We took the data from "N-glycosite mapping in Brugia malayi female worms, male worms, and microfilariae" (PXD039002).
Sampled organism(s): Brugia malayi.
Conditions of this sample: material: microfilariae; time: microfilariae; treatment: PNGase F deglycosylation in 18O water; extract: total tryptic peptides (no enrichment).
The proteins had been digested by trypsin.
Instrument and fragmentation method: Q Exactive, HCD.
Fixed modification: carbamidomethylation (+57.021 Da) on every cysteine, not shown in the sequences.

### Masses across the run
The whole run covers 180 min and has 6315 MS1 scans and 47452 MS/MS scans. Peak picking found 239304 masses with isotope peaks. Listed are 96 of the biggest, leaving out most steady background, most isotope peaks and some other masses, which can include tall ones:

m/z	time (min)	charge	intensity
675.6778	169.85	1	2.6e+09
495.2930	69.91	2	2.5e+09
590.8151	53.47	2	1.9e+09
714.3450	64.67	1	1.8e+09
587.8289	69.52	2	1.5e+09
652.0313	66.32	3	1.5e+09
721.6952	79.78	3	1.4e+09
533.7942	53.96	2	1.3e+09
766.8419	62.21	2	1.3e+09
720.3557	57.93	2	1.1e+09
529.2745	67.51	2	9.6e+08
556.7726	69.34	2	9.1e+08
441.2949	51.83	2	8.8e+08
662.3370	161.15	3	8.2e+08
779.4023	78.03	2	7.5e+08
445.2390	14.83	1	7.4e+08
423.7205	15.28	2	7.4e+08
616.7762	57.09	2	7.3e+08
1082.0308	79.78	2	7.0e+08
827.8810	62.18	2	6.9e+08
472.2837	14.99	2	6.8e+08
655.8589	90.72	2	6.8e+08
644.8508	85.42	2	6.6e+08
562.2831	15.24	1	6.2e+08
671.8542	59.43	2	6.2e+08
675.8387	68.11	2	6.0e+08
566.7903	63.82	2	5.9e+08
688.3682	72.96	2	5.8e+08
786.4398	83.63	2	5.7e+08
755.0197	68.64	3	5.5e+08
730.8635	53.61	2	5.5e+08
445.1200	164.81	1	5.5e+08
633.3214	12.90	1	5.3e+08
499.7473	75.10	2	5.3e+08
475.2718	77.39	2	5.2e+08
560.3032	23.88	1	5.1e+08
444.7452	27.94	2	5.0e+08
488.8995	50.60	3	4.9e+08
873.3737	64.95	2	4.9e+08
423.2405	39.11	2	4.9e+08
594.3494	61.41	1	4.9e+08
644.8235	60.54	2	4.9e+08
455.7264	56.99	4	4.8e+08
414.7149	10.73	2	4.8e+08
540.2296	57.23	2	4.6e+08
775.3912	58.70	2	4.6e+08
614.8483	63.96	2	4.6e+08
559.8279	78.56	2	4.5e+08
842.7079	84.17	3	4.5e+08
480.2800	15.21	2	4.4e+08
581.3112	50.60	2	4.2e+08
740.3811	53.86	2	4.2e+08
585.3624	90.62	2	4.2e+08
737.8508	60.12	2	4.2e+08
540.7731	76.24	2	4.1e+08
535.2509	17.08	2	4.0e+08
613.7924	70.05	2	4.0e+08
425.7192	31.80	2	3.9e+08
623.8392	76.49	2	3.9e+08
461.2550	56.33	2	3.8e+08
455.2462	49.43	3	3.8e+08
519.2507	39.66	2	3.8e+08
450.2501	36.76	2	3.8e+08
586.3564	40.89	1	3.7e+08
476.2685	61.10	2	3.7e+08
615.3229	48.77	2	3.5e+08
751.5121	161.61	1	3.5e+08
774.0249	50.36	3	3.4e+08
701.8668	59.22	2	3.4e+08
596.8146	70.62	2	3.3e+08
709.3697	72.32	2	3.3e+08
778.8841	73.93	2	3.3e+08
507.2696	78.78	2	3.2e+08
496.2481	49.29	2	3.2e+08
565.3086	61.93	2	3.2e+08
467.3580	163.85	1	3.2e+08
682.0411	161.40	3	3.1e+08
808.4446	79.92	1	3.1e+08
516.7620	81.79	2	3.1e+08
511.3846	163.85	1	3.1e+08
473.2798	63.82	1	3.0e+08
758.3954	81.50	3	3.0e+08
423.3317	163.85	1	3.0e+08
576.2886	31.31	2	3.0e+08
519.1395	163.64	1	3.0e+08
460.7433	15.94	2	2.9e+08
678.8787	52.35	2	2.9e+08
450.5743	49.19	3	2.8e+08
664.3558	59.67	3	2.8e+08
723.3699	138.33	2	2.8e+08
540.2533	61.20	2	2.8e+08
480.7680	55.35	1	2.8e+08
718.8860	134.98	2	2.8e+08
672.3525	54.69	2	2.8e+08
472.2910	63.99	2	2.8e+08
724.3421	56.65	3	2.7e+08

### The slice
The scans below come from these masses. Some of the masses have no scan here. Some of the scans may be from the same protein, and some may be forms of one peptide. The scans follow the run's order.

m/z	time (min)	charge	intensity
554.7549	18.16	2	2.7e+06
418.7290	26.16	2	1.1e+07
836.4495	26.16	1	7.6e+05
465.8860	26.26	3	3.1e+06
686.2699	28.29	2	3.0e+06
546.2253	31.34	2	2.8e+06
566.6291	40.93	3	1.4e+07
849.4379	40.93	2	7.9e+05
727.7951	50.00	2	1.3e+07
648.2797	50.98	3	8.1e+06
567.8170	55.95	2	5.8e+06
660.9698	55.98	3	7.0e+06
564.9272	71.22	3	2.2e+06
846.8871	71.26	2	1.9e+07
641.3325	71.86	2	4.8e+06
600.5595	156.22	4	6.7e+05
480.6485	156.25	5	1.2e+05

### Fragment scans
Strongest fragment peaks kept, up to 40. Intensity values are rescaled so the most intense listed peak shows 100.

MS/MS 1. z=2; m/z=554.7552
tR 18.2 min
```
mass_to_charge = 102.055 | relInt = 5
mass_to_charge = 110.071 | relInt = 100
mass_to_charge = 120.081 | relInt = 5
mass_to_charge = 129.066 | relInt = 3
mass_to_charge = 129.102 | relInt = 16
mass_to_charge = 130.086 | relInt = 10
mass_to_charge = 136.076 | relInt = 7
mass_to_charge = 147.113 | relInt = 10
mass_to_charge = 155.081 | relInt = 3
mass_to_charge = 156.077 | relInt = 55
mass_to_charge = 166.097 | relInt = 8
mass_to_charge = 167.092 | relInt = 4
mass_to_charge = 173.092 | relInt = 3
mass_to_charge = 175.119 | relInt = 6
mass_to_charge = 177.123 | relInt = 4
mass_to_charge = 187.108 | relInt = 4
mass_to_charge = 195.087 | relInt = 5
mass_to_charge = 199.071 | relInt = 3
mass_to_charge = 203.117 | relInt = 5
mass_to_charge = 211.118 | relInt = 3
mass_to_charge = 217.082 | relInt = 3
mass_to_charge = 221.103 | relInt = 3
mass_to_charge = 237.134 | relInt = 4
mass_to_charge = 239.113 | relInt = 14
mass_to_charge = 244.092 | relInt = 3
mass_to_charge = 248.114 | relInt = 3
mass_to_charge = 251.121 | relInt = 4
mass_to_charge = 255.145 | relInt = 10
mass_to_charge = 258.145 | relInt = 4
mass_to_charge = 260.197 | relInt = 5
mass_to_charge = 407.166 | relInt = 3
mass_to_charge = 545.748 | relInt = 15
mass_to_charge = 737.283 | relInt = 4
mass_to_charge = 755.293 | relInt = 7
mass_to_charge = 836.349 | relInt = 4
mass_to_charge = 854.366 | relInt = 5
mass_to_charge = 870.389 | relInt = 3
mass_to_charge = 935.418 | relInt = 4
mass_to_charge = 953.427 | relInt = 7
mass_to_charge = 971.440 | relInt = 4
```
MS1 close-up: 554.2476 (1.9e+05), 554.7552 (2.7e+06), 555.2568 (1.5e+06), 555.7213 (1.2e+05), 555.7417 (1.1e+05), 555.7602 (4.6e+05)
Matched peaks: y1 +H = 156.077, y2 +V = 255.145, y8 = 870.389, y9 +T = 971.440, b2 +HT = 239.113, b7 = 755.293, b8 +V = 854.366, b9 +V = 953.427, y2-H2O = 237.134, b2-H2O = 221.103, b4-H2O = 407.166, b7-H2O = 737.283, b8-H2O = 836.349, b9-H2O = 935.418, a2 = 211.118, precursor-H2O(2+) = 545.748, TA-H2O internal = 155.081, TA internal = 173.092, SE-H2O internal = 199.071, SE internal = 217.082, EN internal = 244.092, immonium E = 102.055, immonium H = 110.071
Suggested sequence: HTADSENVVH
Assignment confidence: secure
From: Endoplasmic reticulum transmembrane protein (Bm6822, A0A0K0JPS3)

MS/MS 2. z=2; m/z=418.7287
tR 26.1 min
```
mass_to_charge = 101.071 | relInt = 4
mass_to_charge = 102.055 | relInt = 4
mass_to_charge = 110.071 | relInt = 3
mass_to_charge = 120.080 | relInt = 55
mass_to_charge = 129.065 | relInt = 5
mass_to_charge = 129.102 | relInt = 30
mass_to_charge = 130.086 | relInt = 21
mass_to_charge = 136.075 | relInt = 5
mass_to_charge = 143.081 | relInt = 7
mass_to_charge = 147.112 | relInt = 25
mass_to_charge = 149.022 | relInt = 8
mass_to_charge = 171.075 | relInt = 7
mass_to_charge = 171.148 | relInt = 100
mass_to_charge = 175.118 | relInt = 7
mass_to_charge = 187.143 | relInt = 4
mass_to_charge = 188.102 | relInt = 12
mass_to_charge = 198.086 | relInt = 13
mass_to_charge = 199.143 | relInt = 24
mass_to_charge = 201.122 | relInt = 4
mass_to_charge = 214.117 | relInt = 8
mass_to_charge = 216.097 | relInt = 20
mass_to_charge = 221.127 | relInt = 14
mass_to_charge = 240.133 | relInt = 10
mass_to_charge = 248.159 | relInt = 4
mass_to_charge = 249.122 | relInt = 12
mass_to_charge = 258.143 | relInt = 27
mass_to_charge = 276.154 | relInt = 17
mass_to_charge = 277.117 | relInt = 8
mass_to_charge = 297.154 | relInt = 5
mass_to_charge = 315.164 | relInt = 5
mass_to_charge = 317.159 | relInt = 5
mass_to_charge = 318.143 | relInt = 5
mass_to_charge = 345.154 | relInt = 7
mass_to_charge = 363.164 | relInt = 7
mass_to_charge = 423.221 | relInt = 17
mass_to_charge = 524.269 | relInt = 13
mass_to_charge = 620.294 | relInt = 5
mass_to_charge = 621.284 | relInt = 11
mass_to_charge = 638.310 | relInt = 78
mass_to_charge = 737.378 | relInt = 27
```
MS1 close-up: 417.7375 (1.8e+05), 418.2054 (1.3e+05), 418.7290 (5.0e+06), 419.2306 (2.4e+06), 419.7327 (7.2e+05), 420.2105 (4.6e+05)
Matched peaks: y1 +K = 147.112, y2 +E = 276.154, y3 +F = 423.221, y4 +T = 524.269, y5 +N = 638.310, y6 +V = 737.378, b2 +VV = 199.143, y1-H2O = 129.102, y1-NH3 = 130.086, y2-H2O = 258.143, y5-H2O = 620.294, y5-NH3 = 621.284, a2 = 171.148, NT-CO internal = 188.102, NT-H2O internal = 198.086, VN internal = 214.117, NT internal = 216.097, TF-CO internal = 221.127, TF internal = 249.122, FE internal = 277.117, VNT-H2O internal = 297.154, VNT internal = 315.164, NTF-H2O internal = 345.154, NTF internal = 363.164, immonium E = 102.055, immonium F = 120.080
Suggested sequence: VVNTFEK
Assignment confidence: secure
From: Endoplasmic reticulum transmembrane protein (Bm6822, A0A0K0JPS3)

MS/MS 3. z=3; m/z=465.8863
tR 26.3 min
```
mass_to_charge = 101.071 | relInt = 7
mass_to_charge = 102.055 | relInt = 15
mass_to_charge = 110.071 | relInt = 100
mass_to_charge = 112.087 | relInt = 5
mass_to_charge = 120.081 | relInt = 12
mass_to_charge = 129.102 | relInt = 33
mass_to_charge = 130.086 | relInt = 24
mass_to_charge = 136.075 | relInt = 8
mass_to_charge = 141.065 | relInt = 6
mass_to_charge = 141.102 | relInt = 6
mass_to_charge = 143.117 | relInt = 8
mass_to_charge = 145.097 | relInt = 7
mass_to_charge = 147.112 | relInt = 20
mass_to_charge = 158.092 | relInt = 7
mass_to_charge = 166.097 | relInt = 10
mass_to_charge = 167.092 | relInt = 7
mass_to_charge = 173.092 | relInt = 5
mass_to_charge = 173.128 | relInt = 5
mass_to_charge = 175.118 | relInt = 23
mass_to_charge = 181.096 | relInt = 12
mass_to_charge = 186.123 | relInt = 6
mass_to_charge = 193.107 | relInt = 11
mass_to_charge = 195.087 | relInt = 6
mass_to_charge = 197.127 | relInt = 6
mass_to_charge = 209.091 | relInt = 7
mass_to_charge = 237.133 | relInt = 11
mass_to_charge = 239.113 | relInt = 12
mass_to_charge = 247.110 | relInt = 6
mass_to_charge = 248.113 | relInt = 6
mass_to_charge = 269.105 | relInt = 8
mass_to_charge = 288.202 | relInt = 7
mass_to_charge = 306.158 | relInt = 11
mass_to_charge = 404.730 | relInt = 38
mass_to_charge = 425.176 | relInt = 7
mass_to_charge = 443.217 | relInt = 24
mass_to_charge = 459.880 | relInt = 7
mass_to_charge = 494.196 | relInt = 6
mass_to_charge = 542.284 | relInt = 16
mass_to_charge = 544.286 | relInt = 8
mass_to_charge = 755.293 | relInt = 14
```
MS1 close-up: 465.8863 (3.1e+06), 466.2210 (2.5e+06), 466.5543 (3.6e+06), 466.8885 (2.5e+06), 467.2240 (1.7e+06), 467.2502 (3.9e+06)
Against scan 1, the neutral mass is about 287.14 Da heavier. The peaks in common include scan 1's b2 and b7. Shifted by that mass: scan 1's y1 to 443.217 (y3 here), y2 to 542.284 (y4 here).
Matched peaks: y1 +R = 175.118, y2 +M = 306.158, y3 +H = 443.217, y4 +V = 542.284, b2 +HT = 239.113, b4 +AD = 425.176, b7 +SEN = 755.293, y1-NH3 = 158.092, b5-H2O = 494.196, precursor-H2O(3+) = 459.880, TA-CO internal = 145.097, TA internal = 173.092, VH internal = 237.133, HM internal = 269.105, immonium E = 102.055, immonium H = 110.071, immonium R-NH3 = 112.087
Suggested sequence: HTADSENVVHMR
Assignment confidence: secure
From: Endoplasmic reticulum transmembrane protein (Bm6822, A0A0K0JPS3)

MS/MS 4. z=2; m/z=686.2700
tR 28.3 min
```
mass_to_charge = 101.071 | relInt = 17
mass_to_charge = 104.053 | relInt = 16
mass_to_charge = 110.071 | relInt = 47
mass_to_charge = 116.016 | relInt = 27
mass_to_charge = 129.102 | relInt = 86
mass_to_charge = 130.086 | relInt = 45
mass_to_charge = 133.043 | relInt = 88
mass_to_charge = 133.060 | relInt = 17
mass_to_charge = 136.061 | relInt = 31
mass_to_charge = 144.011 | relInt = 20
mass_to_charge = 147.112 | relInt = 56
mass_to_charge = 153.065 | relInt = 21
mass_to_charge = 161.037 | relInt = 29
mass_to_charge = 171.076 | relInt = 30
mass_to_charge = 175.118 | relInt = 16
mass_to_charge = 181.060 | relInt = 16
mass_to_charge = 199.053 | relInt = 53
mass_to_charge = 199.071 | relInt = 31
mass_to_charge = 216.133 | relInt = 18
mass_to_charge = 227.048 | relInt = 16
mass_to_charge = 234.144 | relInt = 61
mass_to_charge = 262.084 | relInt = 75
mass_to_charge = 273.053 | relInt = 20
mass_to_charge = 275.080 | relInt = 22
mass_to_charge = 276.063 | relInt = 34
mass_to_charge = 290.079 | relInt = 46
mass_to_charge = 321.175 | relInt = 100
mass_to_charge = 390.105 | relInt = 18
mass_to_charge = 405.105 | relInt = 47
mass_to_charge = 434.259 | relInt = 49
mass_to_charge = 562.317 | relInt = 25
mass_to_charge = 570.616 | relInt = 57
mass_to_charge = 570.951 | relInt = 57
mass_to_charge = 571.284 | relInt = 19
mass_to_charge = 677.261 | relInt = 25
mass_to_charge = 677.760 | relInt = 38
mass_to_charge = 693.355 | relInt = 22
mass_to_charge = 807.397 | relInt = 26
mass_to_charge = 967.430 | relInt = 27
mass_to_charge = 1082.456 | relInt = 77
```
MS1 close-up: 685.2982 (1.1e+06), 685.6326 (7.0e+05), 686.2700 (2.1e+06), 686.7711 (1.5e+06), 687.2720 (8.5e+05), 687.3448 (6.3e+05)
Matched peaks: y1 +K = 147.112, y2 +S = 234.144, y3 +S = 321.175, y4 +L = 434.259, y5 +Q = 562.317, y6 +M = 693.355, y7 +N = 807.397, y8 +C = 967.430, y9 +D = 1082.456, b2 +CE = 290.079, b3 +D = 405.105, y1-H2O = 129.102, y1-NH3 = 130.086, y2-H2O = 216.133, a1 = 133.043, a2 = 262.084, precursor-H2O(2+) = 677.261, precursor-NH3(2+) = 677.760, CN internal = 275.080, DC internal = 276.063, DCN internal = 390.105, immonium Q = 101.071, immonium M = 104.053
Suggested sequence: CEDCNMQLSSK
Assignment confidence: secure
From: BMA-ZYX-1 (Bma-zyx-1, A0A7I4KHH8)

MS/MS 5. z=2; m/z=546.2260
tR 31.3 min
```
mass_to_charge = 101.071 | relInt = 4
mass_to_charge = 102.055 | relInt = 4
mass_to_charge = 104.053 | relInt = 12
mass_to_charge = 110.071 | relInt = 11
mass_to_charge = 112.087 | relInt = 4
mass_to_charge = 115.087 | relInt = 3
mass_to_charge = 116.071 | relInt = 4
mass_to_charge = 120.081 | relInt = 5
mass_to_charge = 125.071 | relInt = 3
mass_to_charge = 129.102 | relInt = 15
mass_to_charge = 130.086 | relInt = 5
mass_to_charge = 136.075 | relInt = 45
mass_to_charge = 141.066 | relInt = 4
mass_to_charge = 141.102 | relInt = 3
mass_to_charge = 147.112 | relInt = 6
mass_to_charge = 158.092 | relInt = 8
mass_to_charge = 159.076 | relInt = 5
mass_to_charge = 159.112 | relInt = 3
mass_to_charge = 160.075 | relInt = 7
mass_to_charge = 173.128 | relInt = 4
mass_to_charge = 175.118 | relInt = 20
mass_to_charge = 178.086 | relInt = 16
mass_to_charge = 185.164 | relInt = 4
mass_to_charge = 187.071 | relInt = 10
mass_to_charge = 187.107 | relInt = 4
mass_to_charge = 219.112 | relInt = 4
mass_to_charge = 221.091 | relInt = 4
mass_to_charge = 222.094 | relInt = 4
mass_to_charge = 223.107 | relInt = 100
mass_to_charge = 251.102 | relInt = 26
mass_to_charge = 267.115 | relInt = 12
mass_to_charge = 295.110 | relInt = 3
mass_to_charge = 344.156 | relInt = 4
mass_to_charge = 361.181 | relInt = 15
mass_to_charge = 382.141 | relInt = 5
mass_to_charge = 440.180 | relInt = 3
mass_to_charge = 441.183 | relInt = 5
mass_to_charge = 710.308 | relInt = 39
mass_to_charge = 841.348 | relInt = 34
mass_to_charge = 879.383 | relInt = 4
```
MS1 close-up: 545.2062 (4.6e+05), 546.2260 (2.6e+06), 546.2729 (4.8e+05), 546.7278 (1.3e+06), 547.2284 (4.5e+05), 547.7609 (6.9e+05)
Matched peaks: y1 +R = 175.118, y3 +GE = 361.181, y6 +YGE = 710.308, y7 +M = 841.348, b2 +SY = 251.102, b3 +M = 382.141, y1-NH3 = 158.092, y3-NH3 = 344.156, a2 = 223.107, GE-CO internal = 159.076, GE internal = 187.071, YG internal = 221.091, YM-CO internal = 267.115, YM internal = 295.110, immonium E = 102.055, immonium M = 104.053, immonium R-NH3 = 112.087, immonium Y = 136.075
Suggested sequence: SYMYGEGER
Assignment confidence: probable
From: Endoplasmic reticulum transmembrane protein (Bm6822, A0A0K0JPS3)

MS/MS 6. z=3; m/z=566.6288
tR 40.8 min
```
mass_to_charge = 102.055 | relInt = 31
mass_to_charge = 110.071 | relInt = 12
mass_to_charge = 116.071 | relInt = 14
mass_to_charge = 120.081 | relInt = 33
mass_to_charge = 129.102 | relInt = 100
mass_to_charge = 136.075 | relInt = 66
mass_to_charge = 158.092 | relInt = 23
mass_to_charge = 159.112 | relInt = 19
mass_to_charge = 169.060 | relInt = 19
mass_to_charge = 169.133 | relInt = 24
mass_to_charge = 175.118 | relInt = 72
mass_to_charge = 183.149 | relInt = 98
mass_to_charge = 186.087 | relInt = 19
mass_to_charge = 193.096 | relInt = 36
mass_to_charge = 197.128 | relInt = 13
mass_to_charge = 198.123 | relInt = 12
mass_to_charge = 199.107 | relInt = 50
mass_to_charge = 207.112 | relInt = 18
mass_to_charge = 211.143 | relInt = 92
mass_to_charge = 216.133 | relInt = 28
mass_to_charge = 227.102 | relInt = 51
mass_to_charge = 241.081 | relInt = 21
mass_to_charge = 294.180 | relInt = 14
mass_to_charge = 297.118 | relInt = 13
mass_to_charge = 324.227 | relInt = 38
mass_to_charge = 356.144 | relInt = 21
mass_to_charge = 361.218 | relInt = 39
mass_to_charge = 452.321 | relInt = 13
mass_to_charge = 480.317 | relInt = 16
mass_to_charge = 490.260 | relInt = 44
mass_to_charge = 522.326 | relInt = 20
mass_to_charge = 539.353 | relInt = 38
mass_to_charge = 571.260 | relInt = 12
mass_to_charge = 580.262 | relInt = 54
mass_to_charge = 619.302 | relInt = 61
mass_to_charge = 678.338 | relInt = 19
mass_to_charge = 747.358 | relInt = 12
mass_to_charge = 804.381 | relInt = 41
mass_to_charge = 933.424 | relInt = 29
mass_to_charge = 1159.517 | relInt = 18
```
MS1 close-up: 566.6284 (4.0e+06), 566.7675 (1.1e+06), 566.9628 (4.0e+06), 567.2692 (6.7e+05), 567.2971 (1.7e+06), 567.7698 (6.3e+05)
Matched peaks: y1 +R = 175.118, y3 +SV = 361.218, y4 +E = 490.260, y5 +E = 619.302, y6 +Q = 747.358, y7 +G = 804.381, y8 +E = 933.424, y10 +PE = 1159.517, y10(2+) = 580.262, b2 +SK = 216.133, b5 +PII = 539.353, y1-NH3 = 158.092, y10-H2O(2+) = 571.260, b2-H2O = 198.123, b2-NH3 = 199.107, b5-NH3 = 522.326, PI-CO internal = 183.149, GQ internal = 186.087, PI internal = 211.143, PE internal = 227.102, PII internal = 324.227, PEE internal = 356.144, KPII internal = 452.321, immonium E = 102.055
Suggested sequence: SKPIIPEEGQEESVR
Assignment confidence: secure
From: BMA-ZYX-1 (Bma-zyx-1, A0A7I4KHH8)

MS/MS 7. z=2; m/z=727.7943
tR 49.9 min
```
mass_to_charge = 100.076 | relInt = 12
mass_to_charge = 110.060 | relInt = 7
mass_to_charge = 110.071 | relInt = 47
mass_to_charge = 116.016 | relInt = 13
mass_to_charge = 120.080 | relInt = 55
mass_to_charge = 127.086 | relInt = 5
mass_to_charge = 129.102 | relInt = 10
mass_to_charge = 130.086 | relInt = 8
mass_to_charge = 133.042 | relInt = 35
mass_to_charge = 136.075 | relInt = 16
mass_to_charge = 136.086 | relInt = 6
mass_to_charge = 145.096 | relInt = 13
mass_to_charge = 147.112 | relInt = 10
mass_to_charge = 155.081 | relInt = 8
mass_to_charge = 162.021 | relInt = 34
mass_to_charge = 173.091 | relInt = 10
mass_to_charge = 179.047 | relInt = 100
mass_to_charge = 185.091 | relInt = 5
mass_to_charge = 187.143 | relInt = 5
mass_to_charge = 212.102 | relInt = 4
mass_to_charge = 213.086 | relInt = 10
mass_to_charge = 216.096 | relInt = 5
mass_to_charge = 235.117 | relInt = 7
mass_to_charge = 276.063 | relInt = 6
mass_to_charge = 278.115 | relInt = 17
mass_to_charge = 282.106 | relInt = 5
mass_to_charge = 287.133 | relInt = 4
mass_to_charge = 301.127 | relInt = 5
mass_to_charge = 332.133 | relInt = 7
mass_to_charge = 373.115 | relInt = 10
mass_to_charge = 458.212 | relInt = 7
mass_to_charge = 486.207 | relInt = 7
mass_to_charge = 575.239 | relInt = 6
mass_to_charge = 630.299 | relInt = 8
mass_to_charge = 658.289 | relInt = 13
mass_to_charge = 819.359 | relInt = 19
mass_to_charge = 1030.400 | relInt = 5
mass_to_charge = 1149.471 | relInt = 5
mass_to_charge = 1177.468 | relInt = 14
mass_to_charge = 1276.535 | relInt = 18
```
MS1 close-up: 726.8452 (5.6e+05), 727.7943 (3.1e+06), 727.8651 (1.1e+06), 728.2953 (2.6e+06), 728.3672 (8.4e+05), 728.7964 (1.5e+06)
Matched peaks: y1 +C = 179.047, y2 +V = 278.115, b2 +AT = 173.091, b4 +GG = 287.133, b7 +AYH = 658.289, b10 +PDC = 1030.400, b11 +F = 1177.468, b12 +V = 1276.535, b2-H2O = 155.081, b3-H2O = 212.102, a2 = 145.096, a7 = 630.299, a11 = 1149.471, PD-CO internal = 185.091, PD internal = 213.086, TGG internal = 216.096, HP internal = 235.117, DC internal = 276.063, YH internal = 301.127, PDC internal = 373.115, immonium H = 110.071, immonium F = 120.080, immonium C(cam) = 133.042, immonium Y = 136.075
Suggested sequence: ATGGAYHPDCFVC
Assignment confidence: secure
From: BMA-ZYX-1 (Bma-zyx-1, A0A7I4KHH8)

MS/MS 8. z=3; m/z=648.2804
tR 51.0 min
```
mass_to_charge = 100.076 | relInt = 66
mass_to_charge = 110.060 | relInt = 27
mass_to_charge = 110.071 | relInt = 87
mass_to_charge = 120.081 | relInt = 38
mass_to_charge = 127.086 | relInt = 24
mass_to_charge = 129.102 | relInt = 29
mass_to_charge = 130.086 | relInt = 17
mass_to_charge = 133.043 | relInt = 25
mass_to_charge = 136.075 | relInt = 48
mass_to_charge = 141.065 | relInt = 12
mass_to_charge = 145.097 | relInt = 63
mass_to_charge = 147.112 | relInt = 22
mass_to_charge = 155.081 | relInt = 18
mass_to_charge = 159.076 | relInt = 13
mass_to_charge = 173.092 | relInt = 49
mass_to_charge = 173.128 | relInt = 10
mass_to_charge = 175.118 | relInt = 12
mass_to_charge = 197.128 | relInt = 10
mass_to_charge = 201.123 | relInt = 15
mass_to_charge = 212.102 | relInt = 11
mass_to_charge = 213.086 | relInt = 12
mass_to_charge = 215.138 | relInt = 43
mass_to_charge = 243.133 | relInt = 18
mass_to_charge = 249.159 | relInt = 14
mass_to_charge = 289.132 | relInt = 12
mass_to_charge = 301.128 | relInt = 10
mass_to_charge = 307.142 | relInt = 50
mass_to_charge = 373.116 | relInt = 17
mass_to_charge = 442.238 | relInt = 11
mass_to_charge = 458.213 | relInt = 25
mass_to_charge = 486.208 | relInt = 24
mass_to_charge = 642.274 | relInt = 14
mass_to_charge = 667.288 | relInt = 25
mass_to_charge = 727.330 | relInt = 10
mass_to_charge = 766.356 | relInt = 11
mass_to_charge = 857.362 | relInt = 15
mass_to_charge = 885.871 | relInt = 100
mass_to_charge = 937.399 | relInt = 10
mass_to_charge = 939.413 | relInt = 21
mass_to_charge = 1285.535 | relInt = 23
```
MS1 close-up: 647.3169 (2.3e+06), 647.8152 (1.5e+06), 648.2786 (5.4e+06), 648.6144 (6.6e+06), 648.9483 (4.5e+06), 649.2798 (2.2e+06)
Relative to scan 7, the neutral mass is about 488.25 Da heavier. The peaks in common include scan 7's b2. Moved by the same mass: scan 7's y1 to 667.288 (y5 here), y2 to 766.356 (y6 here).
Matched peaks: y1 +K = 147.112, y2 +C = 307.142, y5 +CTV = 667.288, y6 +V = 766.356, y10 = 1285.535, y14(2+) = 857.362, y15(2+) +G = 885.871, b2 +AT = 173.092, y1-H2O = 129.102, y1-NH3 = 130.086, y2-H2O = 289.132, b2-H2O = 155.081, b3-H2O = 212.102, a2 = 145.097, precursor-H2O(3+) = 642.274, TG-H2O internal = 141.065, TG internal = 159.076, TV-CO internal = 173.128, TV internal = 201.123, PD internal = 213.086, YH internal = 301.128, PDC internal = 373.116, immonium H = 110.071, immonium F = 120.081, immonium C(cam) = 133.043, immonium Y = 136.075
Suggested sequence: ATGGAYHPDCFVCTVCK
Assignment confidence: probable
From: BMA-ZYX-1 (Bma-zyx-1, A0A7I4KHH8)

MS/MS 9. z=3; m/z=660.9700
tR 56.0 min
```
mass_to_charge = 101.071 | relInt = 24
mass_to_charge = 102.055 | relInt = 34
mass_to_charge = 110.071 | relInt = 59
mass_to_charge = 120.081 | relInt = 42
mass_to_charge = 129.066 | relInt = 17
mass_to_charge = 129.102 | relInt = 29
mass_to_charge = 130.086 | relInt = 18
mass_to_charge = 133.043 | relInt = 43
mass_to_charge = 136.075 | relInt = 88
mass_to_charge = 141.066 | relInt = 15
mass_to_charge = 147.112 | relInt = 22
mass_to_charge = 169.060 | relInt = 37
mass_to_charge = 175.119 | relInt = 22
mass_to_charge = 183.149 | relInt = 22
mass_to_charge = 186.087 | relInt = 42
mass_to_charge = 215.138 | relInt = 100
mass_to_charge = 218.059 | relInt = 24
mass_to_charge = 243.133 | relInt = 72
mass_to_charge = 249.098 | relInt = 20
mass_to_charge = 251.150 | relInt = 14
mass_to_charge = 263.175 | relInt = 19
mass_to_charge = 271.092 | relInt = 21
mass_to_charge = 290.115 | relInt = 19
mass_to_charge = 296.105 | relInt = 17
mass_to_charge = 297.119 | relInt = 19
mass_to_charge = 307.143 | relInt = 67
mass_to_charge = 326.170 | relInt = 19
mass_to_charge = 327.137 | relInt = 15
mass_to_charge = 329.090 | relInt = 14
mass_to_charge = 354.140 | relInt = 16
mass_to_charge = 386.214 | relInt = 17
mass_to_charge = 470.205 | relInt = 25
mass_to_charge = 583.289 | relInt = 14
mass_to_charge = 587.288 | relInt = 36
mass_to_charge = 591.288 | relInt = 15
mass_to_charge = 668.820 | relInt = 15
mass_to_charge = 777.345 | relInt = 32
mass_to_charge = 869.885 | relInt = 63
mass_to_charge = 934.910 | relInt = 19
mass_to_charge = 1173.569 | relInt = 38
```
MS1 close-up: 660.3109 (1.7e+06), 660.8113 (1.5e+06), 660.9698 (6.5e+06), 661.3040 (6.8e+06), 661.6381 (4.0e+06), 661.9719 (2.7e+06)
Matched peaks: y1 +K = 147.112, y2 +C = 307.143, y3 +Y = 470.205, y4 +L = 583.289, y9 = 1173.569, y9(2+) = 587.288, y10(2+) +Y = 668.820, y12(2+) +GC = 777.345, y14(2+) +GQ = 869.885, b2 +IE = 243.133, y1-H2O = 129.102, y1-NH3 = 130.086, y2-NH3 = 290.115, a2 = 215.138, GQ internal = 186.087, GC internal = 218.059, HL internal = 251.150, PLD internal = 326.170, PLDQH internal = 591.288, immonium Q = 101.071, immonium E = 102.055, immonium H = 110.071, immonium C(cam) = 133.043, immonium Y = 136.075
Suggested sequence: IEGQGCYPLDQHLYCK
Assignment confidence: secure
From: BMA-ZYX-1 (Bma-zyx-1, A0A7I4KHH8)

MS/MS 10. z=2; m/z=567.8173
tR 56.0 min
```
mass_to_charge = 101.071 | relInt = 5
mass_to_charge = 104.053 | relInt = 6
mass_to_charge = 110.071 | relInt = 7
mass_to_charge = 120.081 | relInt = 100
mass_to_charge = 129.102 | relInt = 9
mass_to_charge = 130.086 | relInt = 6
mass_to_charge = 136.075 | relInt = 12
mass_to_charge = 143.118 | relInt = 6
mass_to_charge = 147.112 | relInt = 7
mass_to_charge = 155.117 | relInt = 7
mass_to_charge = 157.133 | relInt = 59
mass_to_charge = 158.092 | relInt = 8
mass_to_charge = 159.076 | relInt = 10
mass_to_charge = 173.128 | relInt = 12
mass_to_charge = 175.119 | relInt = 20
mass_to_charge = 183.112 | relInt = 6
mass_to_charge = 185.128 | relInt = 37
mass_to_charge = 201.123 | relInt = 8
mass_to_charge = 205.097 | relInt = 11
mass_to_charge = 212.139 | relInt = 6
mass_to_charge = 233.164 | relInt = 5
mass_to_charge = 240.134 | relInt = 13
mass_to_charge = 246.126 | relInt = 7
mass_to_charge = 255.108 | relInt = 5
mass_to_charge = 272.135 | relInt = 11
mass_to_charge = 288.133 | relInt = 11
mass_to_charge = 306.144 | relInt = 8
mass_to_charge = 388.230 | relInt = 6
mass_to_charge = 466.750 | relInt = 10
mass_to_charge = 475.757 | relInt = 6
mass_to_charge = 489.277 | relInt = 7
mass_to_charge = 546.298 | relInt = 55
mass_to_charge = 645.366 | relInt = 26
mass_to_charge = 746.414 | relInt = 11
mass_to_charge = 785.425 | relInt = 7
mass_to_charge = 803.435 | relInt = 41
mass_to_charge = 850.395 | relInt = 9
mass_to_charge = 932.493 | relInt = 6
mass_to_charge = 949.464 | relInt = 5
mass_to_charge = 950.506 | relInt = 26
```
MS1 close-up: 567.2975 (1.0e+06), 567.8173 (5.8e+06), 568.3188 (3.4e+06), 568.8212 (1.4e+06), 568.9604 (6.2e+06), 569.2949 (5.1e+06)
Matched peaks: y1 +R = 175.119, y3 +VN = 388.230, y4 +T = 489.277, y5 +G = 546.298, y6 +V = 645.366, y7 +T = 746.414, y8 +G = 803.435, y9 +F = 950.506, y9(2+) = 475.757, b2 +AL = 185.128, y1-NH3 = 158.092, y2-NH3 = 272.135, y8-H2O = 785.425, y9-H2O = 932.493, y9-H2O(2+) = 466.750, a2 = 157.133, GT internal = 159.076, TV-CO internal = 173.128, TV-H2O internal = 183.112, TV internal = 201.123, FG internal = 205.097, FGT-H2O internal = 288.133, FGT internal = 306.144, immonium F = 120.081
Suggested sequence: ALFGTVGTVNR
Assignment confidence: secure
From: Eukaryotic translation initiation factor 3 subunit G (Bm1_08615, A8NS61)

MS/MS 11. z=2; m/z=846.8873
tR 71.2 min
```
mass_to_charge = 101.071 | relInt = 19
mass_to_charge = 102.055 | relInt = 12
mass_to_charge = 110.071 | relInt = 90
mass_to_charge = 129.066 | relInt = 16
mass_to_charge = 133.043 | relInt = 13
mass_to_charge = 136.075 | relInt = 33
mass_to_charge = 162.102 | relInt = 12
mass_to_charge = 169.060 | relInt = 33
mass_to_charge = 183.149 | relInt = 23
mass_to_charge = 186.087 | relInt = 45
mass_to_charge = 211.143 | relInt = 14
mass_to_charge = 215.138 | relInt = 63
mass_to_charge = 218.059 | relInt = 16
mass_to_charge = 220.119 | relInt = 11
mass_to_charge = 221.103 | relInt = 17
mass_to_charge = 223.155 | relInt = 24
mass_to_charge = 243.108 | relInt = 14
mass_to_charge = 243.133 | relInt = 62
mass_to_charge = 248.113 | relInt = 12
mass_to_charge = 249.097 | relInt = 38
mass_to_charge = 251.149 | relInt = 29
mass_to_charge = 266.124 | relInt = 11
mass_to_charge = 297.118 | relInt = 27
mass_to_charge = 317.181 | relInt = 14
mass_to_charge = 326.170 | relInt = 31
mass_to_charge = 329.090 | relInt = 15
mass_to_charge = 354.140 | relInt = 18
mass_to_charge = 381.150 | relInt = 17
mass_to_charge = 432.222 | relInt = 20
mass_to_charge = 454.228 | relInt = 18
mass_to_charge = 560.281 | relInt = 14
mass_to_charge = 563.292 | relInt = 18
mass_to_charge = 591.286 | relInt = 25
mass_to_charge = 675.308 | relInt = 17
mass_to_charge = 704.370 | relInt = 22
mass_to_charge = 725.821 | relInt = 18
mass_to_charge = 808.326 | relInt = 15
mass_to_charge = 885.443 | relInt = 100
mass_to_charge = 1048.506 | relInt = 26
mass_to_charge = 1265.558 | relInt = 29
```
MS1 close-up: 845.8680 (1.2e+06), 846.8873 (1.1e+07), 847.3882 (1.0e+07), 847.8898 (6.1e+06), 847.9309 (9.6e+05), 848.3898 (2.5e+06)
Compared with scan 9, this peptide measures about 288.13 Da lighter. Shared peaks include that scan's b2. Moved by the same mass, divided by the ion's charge: scan 9's y9 to 885.443 (y7 here), y14(2+) to 725.821 (y12(2+) here).
Matched peaks: y3 +HLY = 432.222, y4 +Q = 560.281, y5 +D = 675.308, y7 +PL = 885.443, y8 +Y = 1048.506, y10 +GC = 1265.558, y12(2+) +GQ = 725.821, b2 +IE = 243.133, b7 = 808.326, a2 = 215.138, PL-CO internal = 183.149, GQ internal = 186.087, PL internal = 211.143, GC internal = 218.059, HL-CO internal = 223.155, GQG internal = 243.108, HL internal = 251.149, QH internal = 266.124, PLD internal = 326.170, DQH internal = 381.150, PLDQ internal = 454.228, PLDQH internal = 591.286, PLDQHL internal = 704.370, immonium Q = 101.071, immonium E = 102.055, immonium H = 110.071, immonium C(cam) = 133.043, immonium Y = 136.075
Suggested sequence: IEGQGCYPLDQHLY
Assignment confidence: secure
From: BMA-ZYX-1 (Bma-zyx-1, A0A7I4KHH8)

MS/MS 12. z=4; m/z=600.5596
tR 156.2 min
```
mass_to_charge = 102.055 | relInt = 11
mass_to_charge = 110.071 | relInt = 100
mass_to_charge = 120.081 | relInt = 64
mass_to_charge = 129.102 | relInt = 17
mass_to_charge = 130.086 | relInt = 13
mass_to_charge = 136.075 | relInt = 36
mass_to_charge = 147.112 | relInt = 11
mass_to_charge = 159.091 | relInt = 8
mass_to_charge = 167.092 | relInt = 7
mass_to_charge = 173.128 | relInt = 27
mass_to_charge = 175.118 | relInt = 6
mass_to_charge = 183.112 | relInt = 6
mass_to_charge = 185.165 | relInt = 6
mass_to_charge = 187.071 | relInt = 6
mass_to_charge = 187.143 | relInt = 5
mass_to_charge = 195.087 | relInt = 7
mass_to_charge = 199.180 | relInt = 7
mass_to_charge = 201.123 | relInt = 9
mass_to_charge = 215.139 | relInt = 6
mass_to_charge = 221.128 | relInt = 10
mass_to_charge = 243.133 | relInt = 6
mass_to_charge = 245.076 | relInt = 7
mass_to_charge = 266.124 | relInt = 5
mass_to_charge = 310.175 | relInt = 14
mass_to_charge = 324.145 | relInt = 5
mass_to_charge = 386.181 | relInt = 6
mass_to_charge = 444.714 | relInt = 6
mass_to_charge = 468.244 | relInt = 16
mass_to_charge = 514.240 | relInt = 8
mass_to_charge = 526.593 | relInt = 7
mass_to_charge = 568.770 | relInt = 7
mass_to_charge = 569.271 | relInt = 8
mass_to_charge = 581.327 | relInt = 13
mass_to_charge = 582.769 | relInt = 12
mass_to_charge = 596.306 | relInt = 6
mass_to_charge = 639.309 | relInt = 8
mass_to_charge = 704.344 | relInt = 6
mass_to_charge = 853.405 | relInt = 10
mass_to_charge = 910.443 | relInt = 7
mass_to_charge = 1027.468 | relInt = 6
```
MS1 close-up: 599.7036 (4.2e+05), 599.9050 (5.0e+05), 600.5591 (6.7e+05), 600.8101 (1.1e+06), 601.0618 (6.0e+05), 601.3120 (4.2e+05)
Matched peaks: y1 +K = 147.112, y2 +Y = 310.175, y4 +SA = 468.244, y5 +L = 581.327, b3 +TFH = 386.181, b5 +GA = 514.240, b9 = 1027.468, b10(2+) +H = 582.769, b11(2+) +I = 639.309, b15(2+) = 853.405, b15(3+) = 569.271, y1-H2O = 129.102, y1-NH3 = 130.086, a2 = 221.128, precursor-NH3(4+) = 596.306, HG-CO internal = 167.092, LS-CO internal = 173.128, LS-H2O internal = 183.112, AD internal = 187.071, HG internal = 195.087, LS internal = 201.123, EL-CO internal = 215.139, EL internal = 243.133, DE internal = 245.076, QH internal = 266.124, immonium E = 102.055, immonium H = 110.071, immonium F = 120.081, immonium Y = 136.075
Suggested sequence: TFHGATHFQHILADELLSAYK
Assignment confidence: secure
From: Small ribosomal subunit protein uS7m (bma-mrps-7, A0A0K0JQ59)

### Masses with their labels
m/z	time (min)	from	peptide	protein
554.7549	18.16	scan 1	HTADSENVVH	Endoplasmic reticulum transmembrane protein (A0A0K0JPS3)
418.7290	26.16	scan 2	VVNTFEK	Endoplasmic reticulum transmembrane protein (A0A0K0JPS3)
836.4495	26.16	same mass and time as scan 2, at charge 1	VVNTFEK	Endoplasmic reticulum transmembrane protein (A0A0K0JPS3)
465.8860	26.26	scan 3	HTADSENVVHMR	Endoplasmic reticulum transmembrane protein (A0A0K0JPS3)
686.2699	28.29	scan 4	CEDCNMQLSSK	Bma-zyx-1
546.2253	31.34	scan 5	SYMYGEGER	Endoplasmic reticulum transmembrane protein (A0A0K0JPS3)
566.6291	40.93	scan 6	SKPIIPEEGQEESVR	Bma-zyx-1
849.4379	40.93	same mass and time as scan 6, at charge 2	SKPIIPEEGQEESVR	Bma-zyx-1
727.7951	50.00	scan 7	ATGGAYHPDCFVC	Bma-zyx-1
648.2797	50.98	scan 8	ATGGAYHPDCFVCTVCK	Bma-zyx-1
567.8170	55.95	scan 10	ALFGTVGTVNR	Bm1_08615
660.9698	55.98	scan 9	IEGQGCYPLDQHLYCK	Bma-zyx-1
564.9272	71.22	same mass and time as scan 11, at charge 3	IEGQGCYPLDQHLY	Bma-zyx-1
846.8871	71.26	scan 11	IEGQGCYPLDQHLY	Bma-zyx-1
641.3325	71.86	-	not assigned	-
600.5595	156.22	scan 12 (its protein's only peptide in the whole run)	TFHGATHFQHILADELLSAYK	bma-mrps-7 (rests on one peptide)
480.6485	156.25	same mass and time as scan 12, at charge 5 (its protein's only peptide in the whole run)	TFHGATHFQHILADELLSAYK	bma-mrps-7 (rests on one peptide)

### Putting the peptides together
- Scans 1, 2, 3 and 5: 4 peptides of Endoplasmic reticulum transmembrane protein (Bm6822, A0A0K0JPS3). These scans cover residues 58-64, 103-114 and 168-176 of its 232 residues.
- Scans 4, 6, 7, 8, 9 and 11: 6 peptides of BMA-ZYX-1 (Bma-zyx-1, A0A7I4KHH8). These scans cover residues 89-105, 139-153 and 168-194 of its 208 residues.